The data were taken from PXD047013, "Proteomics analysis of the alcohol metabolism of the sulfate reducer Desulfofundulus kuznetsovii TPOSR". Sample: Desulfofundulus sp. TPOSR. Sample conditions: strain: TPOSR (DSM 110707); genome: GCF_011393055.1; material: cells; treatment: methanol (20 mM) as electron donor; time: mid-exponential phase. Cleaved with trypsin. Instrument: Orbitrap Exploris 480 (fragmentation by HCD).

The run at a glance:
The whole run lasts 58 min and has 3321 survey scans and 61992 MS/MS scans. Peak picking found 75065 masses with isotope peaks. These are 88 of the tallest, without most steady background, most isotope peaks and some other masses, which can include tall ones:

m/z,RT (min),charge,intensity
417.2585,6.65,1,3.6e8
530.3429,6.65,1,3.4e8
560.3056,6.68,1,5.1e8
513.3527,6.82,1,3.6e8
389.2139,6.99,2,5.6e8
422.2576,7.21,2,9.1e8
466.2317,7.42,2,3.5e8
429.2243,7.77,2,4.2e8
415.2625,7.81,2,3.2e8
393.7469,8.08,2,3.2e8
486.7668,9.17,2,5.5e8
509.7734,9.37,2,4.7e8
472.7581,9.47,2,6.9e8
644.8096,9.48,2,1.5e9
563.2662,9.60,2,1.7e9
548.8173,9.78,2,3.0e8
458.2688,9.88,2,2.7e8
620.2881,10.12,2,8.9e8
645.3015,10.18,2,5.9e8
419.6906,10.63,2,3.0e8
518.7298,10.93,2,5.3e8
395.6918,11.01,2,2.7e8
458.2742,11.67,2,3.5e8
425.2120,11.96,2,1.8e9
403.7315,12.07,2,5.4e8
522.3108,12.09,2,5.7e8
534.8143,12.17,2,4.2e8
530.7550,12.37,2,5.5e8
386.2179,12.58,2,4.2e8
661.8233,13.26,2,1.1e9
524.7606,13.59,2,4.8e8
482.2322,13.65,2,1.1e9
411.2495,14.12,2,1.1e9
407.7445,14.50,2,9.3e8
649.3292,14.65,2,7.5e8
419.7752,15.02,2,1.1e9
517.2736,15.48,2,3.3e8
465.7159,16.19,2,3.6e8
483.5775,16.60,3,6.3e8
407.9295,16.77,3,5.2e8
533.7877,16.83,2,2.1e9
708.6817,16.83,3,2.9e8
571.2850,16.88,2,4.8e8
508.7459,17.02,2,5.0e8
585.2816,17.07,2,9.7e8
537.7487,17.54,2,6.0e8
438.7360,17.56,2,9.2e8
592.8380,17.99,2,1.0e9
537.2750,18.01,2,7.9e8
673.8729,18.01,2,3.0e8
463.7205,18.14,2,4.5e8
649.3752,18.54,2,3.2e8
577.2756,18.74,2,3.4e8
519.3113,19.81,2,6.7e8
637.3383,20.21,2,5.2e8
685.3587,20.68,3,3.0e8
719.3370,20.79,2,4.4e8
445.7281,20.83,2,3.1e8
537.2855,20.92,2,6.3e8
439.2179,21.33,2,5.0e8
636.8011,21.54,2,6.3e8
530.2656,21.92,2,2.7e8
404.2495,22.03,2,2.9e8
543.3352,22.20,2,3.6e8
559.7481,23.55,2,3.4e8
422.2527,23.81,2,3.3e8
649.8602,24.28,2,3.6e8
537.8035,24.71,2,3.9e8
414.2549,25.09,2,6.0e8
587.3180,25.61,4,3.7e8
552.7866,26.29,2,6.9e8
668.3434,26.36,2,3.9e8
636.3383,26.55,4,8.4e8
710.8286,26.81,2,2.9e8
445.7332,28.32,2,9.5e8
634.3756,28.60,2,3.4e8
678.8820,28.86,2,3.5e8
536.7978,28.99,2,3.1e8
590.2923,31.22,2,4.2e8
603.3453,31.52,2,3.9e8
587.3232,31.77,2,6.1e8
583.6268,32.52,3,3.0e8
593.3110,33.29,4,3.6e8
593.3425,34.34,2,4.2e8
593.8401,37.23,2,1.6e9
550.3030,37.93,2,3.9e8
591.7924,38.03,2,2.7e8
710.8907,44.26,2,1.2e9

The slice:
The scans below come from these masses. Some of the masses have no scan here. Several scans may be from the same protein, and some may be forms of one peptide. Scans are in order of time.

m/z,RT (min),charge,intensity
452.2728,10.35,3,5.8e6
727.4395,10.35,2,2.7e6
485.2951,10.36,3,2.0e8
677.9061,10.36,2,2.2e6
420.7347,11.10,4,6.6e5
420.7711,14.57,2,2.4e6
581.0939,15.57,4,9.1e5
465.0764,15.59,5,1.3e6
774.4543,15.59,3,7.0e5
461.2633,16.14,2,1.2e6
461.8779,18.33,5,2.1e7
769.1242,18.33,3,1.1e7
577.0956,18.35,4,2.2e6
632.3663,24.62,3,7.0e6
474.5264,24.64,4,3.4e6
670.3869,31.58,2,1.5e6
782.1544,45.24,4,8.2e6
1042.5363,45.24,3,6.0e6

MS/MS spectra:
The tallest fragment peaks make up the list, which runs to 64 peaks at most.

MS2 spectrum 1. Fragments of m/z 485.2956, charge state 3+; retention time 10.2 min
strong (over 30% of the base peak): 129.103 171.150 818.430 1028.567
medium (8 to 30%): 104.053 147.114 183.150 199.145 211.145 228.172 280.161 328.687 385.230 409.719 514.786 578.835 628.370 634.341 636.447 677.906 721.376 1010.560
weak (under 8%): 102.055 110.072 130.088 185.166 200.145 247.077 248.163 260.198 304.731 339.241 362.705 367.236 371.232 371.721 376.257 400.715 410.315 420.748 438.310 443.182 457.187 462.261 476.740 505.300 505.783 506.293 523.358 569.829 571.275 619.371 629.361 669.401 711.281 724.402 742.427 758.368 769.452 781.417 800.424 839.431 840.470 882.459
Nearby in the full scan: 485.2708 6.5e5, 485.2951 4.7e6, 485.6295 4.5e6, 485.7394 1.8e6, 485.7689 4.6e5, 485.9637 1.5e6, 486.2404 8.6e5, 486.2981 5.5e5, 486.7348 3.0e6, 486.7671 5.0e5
Top hit: VVVKPLPSEEKTK 99%
Protein: Co-chaperonin GroES (groES, A0A1M6E6F8, Desulfofundulus thermosubterraneus)
Annotation: 147.114 y1, 248.163 y2, 376.257 y3, 505.300 y4, 634.341 y5, 721.376 y6, 818.430 y7, 409.719 y7^2, 1028.567 y9, 514.786 y9^2, 578.835 y10^2, 628.370 y11^2, 677.906 y12^2, 199.145 b2, 523.358 b5, 636.447 b6, 129.103 y1-H2O, 130.088 y1-NH3, 800.424 y7-H2O, 400.715 y7-H2O^2, 1010.560 y9-H2O, 505.783 y9-H2O^2, 569.829 y10-H2O^2, 171.150 a2, 183.150 int. PL-CO, 211.145 int. PL, 228.172 int. VK, 339.241 int. KPL, 438.310 int. VKPL, 443.182 int. PSEE, 571.275 int. PSEEK, 102.055 E immonium

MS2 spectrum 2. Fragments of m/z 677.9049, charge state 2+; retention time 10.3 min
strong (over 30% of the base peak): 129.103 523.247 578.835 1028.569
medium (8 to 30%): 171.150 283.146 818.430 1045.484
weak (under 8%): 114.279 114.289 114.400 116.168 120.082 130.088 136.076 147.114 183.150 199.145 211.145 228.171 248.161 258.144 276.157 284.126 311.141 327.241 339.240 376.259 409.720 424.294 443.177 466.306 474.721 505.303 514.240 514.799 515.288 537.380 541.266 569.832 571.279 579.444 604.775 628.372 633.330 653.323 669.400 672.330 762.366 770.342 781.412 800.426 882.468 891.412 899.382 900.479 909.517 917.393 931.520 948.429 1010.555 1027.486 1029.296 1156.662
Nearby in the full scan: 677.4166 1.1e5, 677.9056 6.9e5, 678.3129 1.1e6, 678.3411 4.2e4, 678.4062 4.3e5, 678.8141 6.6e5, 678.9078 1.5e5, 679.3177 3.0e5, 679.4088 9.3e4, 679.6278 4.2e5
Against scan 1, this peptide measures about 99.07 Da lighter. The two peak together, so the shorter may have broken off the longer in the ion source. Shared peaks include scan 1's y2, y3, y4, y7, y7^2, y9, y10^2 and y11^2. Moved by the same mass: scan 1's b5 to 424.294 (b4 here), b6 to 537.380 (b5 here).
Top hit: VVKPLPSEEKTK 99%
Protein: Co-chaperonin GroES (groES, A0A1M6E6F8, Desulfofundulus thermosubterraneus)
Annotation: 147.114 y1, 248.161 y2, 376.259 y3, 505.303 y4, 818.430 y7, 409.720 y7^2, 931.520 y8, 1028.569 y9, 1156.662 y10, 578.835 y10^2, 628.372 y11^2, 199.145 b2, 327.241 b3, 424.294 b4, 537.380 b5, 129.103 y1-H2O, 130.088 y1-NH3, 800.426 y7-H2O, 1010.555 y9-H2O, 569.832 y10-H2O^2, 171.150 a2, 183.150 int. PL-CO, 211.145 int. PL, 228.171 int. VK, 258.144 int. EK, 339.240 int. KPL, 443.177 int. PSEE, 571.279 int. PSEEK

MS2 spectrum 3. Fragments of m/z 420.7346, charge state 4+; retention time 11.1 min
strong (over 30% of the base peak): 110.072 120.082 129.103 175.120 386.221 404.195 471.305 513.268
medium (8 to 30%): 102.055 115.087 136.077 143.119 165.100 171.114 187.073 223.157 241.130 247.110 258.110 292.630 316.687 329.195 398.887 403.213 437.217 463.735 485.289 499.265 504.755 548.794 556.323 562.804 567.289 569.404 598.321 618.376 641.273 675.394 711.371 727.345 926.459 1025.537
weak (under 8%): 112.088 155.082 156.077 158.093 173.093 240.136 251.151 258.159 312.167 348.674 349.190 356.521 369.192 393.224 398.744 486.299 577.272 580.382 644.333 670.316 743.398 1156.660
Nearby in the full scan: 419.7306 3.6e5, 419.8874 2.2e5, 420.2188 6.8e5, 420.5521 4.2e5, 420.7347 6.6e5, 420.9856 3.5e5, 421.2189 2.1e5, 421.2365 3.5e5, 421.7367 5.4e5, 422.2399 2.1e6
Top hit: KEKPQEGEVVAVGPGR 90%
Protein: Co-chaperonin GroES (groES, A0A1M6E6F8, Desulfofundulus thermosubterraneus)
Annotation: 175.120 y1, 329.195 y3, 165.100 y3^2, 386.221 y4, 485.289 y5, 556.323 y6, 926.459 b8, 463.735 b8^2, 1025.537 b9, 513.268 b9^2, 562.804 b10^2, 598.321 b11^2, 158.093 y1-NH3, 312.167 y3-NH3, 369.192 y4-NH3, 240.136 b2-H2O, 504.755 b9-NH3^2, 102.055 E immonium, 112.088 R-NH3 immonium

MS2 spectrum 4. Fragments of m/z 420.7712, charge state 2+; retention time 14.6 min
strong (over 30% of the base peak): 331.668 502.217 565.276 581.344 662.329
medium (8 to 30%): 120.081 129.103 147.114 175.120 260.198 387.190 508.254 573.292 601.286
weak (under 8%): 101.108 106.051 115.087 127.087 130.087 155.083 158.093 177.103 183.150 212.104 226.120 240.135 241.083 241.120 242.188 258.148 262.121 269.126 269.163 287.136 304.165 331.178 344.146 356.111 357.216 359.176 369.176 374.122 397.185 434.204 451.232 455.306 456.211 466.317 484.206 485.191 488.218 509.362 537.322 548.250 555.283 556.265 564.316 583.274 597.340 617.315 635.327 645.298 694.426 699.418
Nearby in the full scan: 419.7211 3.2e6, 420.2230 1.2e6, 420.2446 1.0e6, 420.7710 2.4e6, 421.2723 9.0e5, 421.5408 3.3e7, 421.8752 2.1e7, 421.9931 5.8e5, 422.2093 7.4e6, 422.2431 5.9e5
Top hit: no reliable match

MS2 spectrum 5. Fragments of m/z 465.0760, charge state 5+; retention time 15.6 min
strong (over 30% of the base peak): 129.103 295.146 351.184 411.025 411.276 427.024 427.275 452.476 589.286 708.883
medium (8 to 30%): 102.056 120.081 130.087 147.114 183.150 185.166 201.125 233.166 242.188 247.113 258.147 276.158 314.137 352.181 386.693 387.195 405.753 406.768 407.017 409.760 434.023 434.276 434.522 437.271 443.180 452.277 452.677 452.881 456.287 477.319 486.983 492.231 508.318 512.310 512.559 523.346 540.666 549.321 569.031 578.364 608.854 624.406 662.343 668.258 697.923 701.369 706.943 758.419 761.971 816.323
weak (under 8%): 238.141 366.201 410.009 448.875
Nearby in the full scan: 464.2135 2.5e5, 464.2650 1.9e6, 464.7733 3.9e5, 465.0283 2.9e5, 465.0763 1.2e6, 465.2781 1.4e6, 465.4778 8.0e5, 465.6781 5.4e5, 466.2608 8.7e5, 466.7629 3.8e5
Top hit: M(ox)KIRPLGERVVVKPLPSEEK 90%
Protein: Co-chaperonin GroES (groES, A0A1M6E6F8, Desulfofundulus thermosubterraneus)
Annotation: 147.114 y1, 276.158 y2, 492.231 y4, 589.286 y5, 295.146 y5^2, 549.321 b9^2, 697.923 b12^2, 761.971 b13^2, 508.318 b13^3, 540.666 b14^3, 578.364 b15^3, 129.103 y1-H2O, 130.087 y1-NH3, 258.147 y2-H2O, 387.195 y3-H2O, 452.277 precursor-CH4SO^5, 314.137 int. PSE, 443.180 int. PSEE, 102.056 E immonium, 452.476 precursor-CH4SO^5 M+1, 452.677 precursor-CH4SO^5 M+2, 452.881 precursor-CH4SO^5 M+3

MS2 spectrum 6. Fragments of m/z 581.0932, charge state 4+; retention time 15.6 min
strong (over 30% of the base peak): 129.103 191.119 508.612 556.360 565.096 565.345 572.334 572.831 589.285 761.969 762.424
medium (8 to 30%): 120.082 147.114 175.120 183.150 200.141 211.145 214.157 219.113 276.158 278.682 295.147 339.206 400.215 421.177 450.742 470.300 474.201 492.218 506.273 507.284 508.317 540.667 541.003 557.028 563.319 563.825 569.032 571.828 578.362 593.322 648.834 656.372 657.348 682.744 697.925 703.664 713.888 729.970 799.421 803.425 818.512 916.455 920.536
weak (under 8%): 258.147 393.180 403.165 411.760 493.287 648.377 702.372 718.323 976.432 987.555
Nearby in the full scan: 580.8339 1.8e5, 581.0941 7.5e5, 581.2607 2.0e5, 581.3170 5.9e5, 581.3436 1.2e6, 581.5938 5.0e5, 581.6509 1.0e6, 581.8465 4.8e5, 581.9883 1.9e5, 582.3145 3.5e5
Same neutral mass as scan 5, in a different charge state and at about the same time. Recurring here: scan 5's b13^2, b13^3, b14^3, b15^3, y1, y2, y5 and y5^2.
Top hit: M(ox)KIRPLGERVVVKPLPSEEK 90%
Protein: Co-chaperonin GroES (groES, A0A1M6E6F8, Desulfofundulus thermosubterraneus)
Annotation: 147.114 y1, 276.158 y2, 589.285 y5, 295.147 y5^2, 702.372 y6, 799.421 y7, 400.215 y7^2, 697.925 b12^2, 761.969 b13^2, 508.317 b13^3, 540.667 b14^3, 578.362 b15^3, 682.744 b18^3, 129.103 y1-H2O, 258.147 y2-H2O, 565.096 precursor-CH4SO^4, 565.345 precursor-CH4SO^4 M+1

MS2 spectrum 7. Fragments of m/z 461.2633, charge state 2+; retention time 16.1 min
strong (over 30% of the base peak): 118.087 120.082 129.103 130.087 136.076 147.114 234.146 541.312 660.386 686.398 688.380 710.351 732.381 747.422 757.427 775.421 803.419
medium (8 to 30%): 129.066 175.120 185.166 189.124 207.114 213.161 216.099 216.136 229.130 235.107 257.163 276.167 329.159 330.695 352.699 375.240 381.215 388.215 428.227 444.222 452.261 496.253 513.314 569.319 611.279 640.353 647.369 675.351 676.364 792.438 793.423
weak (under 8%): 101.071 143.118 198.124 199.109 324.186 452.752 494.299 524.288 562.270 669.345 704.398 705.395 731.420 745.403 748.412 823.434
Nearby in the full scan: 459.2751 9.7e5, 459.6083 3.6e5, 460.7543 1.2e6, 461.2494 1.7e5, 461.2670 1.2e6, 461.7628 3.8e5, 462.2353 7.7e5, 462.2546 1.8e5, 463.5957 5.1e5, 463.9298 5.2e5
Top hit: GDRVLFSK 99%
Protein: Co-chaperonin GroES (groES, A0A1M6E6F8, Desulfofundulus thermosubterraneus)
Annotation: 147.114 y1, 234.146 y2, 381.215 y3, 494.299 y4, 375.240 y6^2, 329.159 b3, 428.227 b4, 541.312 b5, 688.380 b6, 775.421 b7, 388.215 b7^2, 129.103 y1-H2O, 130.087 y1-NH3, 216.136 y2-H2O, 524.288 b5-NH3, 513.314 a5, 660.386 a6, 747.422 a7, 452.261 precursor-H2O^2, 452.752 precursor-NH3^2, 120.082 F immonium

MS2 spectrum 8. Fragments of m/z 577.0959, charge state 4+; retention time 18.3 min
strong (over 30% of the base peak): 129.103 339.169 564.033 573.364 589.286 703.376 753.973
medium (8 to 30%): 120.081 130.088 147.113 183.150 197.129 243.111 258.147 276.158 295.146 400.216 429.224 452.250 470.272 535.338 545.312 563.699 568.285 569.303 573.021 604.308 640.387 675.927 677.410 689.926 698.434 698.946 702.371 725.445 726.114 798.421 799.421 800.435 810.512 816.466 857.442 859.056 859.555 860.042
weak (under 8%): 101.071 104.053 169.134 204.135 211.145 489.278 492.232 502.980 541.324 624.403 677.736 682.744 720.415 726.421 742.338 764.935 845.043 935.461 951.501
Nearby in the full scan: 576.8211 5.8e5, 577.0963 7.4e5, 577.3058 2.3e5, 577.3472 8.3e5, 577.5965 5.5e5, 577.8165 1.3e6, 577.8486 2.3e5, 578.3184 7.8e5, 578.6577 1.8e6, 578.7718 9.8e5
Relative to scan 5, the neutral mass is about 15.99 Da lighter. Recurring here: that scan's y1, y2, y4, y5 and y5^2. Moved by the same mass, divided by the ion's charge: scan 5's b9^2 to 541.324, b12^2 to 689.926, b13^2 to 753.973, b13^3 to 502.980, b14^3 to 535.338.
Top hit: MKIRPLGERVVVKPLPSEEK 99%
Protein: Co-chaperonin GroES (groES, A0A1M6E6F8, Desulfofundulus thermosubterraneus)
Annotation: 147.113 y1, 276.158 y2, 492.232 y4, 589.286 y5, 295.146 y5^2, 702.371 y6, 799.421 y7, 400.216 y7^2, 682.744 y18^3, 725.445 y19^3, 541.324 b9^2, 640.387 b11^2, 689.926 b12^2, 753.973 b13^2, 502.980 b13^3, 535.338 b14^3, 859.056 b15^2, 573.021 b15^3, 677.410 b18^3, 720.415 b19^3, 129.103 y1-H2O, 130.088 y1-NH3, 258.147 y2-H2O, 243.111 b2-NH3, 183.150 int. PL-CO, 211.145 int. PL, 104.053 M immonium, 859.555 b15^2 M+1

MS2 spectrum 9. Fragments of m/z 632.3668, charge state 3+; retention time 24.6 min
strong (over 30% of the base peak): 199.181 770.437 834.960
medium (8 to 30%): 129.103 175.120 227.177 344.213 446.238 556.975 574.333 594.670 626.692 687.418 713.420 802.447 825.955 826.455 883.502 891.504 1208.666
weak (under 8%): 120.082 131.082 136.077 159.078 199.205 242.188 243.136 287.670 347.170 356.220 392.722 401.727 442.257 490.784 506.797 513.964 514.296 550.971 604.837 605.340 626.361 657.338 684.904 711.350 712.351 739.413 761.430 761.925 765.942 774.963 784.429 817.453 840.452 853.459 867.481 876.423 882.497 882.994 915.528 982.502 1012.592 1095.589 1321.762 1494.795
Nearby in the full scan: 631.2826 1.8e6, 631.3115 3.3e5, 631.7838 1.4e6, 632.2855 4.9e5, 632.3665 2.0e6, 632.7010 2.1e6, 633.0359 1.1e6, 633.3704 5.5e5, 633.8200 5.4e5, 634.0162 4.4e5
Top hit: LLENGTRVPIDLKVGDR 99%
Protein: Co-chaperonin GroES (groES, A0A1M6E6F8, Desulfofundulus thermosubterraneus)
Annotation: 175.120 y1, 347.170 y3, 446.238 y4, 574.333 y5, 287.670 y5^2, 687.418 y6, 344.213 y6^2, 802.447 y7, 401.727 y7^2, 915.528 y8, 1012.592 y9, 506.797 y9^2, 684.904 y12^2, 713.420 y13^2, 770.437 y14^2, 513.964 y14^3, 834.960 y15^2, 556.975 y15^3, 891.504 y16^2, 594.670 y16^3, 227.177 b2, 356.220 b3, 784.429 b7, 392.722 b7^2, 883.502 b8, 442.257 b8^2, 490.784 b9^2, 1208.666 b11, 604.837 b11^2, 1321.762 b12, 774.963 b14^2, 761.430 y14-H2O^2, 761.925 y14-NH3^2, 825.955 y15-H2O^2, 826.455 y15-NH3^2, 882.497 y16-H2O^2, 882.994 y16-NH3^2, 199.181 a2, 626.361 precursor-H2O^3, 626.692 precursor-NH3^3, 131.082 int. GT-CO, 159.078 int. GT, 242.188 int. LK, 243.136 int. LE, 514.296 y14^3 M+1, 605.340 b11^2 M+1

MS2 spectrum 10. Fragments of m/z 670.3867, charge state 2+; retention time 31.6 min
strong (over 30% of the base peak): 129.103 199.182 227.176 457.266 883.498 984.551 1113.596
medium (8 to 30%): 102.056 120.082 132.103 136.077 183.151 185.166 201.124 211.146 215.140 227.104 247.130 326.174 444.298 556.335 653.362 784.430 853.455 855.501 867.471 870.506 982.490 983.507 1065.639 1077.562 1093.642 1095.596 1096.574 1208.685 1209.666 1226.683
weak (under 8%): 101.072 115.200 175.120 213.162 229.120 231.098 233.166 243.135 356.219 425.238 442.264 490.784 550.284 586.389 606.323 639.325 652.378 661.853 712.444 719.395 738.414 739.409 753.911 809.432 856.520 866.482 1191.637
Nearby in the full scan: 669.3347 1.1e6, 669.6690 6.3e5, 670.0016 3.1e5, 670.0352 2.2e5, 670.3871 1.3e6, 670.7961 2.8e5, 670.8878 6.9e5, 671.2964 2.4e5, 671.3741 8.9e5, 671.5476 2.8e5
Compared with scan 9, this peptide measures about 555.32 Da lighter. The peaks in common include scan 9's b2, b3, b7, b8, b9^2 and b11. Shifted by that mass: scan 9's y6 to 132.103 (y1 here), y7 to 247.130 (y2 here), y9 to 457.266 (y4 here).
Top hit: LLENGTRVPIDL 99%
Protein: Co-chaperonin GroES (groES, A0A1M6E6F8, Desulfofundulus thermosubterraneus)
Annotation: 132.103 y1, 247.130 y2, 457.266 y4, 556.335 y5, 712.444 y6, 870.506 y8, 984.551 y9, 1113.596 y10, 1226.683 y11, 227.176 b2, 356.219 b3, 784.430 b7, 883.498 b8, 490.784 b9^2, 1093.642 b10, 1208.685 b11, 229.120 y2-H2O, 1095.596 y10-H2O, 1096.574 y10-NH3, 1209.666 y11-NH3, 866.482 b8-NH3, 1191.637 b11-NH3, 199.182 a2, 183.151 int. PI-CO, 211.146 int. PI, 215.140 int. LE-CO, 243.135 int. LE, 326.174 int. PID, 102.056 E immonium

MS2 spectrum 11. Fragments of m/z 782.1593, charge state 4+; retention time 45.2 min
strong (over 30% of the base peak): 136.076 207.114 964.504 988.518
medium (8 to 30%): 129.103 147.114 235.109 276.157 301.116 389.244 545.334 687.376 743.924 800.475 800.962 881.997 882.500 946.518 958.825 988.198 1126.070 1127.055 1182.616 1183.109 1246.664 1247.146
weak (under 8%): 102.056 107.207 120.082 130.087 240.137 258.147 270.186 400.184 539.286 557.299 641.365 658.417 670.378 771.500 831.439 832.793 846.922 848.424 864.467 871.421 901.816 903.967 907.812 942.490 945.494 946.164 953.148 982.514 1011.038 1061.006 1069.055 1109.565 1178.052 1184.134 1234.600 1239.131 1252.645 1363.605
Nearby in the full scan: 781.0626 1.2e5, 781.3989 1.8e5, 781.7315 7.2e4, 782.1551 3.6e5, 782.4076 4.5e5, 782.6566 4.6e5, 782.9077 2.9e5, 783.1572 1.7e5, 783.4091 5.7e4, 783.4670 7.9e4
Top hit: YAGNEVKIDDEEYLIMREADILGVIEK 90%
Protein: Co-chaperonin GroES (groES, A0A1M6E6F8, Desulfofundulus thermosubterraneus)
Annotation: 147.114 y1, 276.157 y2, 389.244 y3, 545.334 y5, 658.417 y6, 771.500 y7, 687.376 y12^2, 743.924 y13^2, 800.475 y14^2, 881.997 y15^2, 946.518 y16^2, 1011.038 y17^2, 1126.070 y19^2, 1182.616 y20^2, 1246.664 y21^2, 831.439 y21^3, 864.467 y22^3, 945.494 y24^3, 964.504 y25^3, 988.198 y26^3, 235.109 b2, 1363.605 b12, 1178.052 b20^2, 1234.600 b21^2, 129.103 y1-H2O, 130.087 y1-NH3, 258.147 y2-H2O, 207.114 a2, 301.116 int. GNE, 400.184 int. GNEV, 102.056 E immonium, 136.076 Y immonium, 882.500 y15^2 M+1, 1183.109 y20^2 M+1

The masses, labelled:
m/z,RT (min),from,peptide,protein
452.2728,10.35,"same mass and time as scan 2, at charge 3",VVKPLPSEEKTK,groES
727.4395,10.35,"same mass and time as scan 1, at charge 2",VVVKPLPSEEKTK,groES
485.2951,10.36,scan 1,VVVKPLPSEEKTK,groES
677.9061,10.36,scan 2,VVKPLPSEEKTK,groES
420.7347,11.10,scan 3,KEKPQEGEVVAVGPGR,groES
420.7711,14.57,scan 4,no label,-
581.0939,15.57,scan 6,M(ox)KIRPLGERVVVKPLPSEEK,groES
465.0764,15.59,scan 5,M(ox)KIRPLGERVVVKPLPSEEK,groES
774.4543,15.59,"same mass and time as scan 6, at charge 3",M(ox)KIRPLGERVVVKPLPSEEK,groES
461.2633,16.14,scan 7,GDRVLFSK,groES
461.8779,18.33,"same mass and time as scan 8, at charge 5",MKIRPLGERVVVKPLPSEEK,groES
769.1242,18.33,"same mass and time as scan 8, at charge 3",MKIRPLGERVVVKPLPSEEK,groES
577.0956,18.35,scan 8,MKIRPLGERVVVKPLPSEEK,groES
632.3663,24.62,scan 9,LLENGTRVPIDLKVGDR,groES
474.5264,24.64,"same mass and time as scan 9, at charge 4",LLENGTRVPIDLKVGDR,groES
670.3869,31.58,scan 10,LLENGTRVPIDL,groES
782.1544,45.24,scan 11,YAGNEVKIDDEEYLIMREADILGVIEK,groES
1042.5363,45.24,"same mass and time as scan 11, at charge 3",YAGNEVKIDDEEYLIMREADILGVIEK,groES

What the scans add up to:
- Scans 1, 2, 3, 5, 6, 7, 8, 9, 10 and 11: 8 peptides of Co-chaperonin GroES (groES, A0A1M6E6F8, Desulfofundulus thermosubterraneus). These scans cover residues 1-22 and 32-96 of its 96 residues.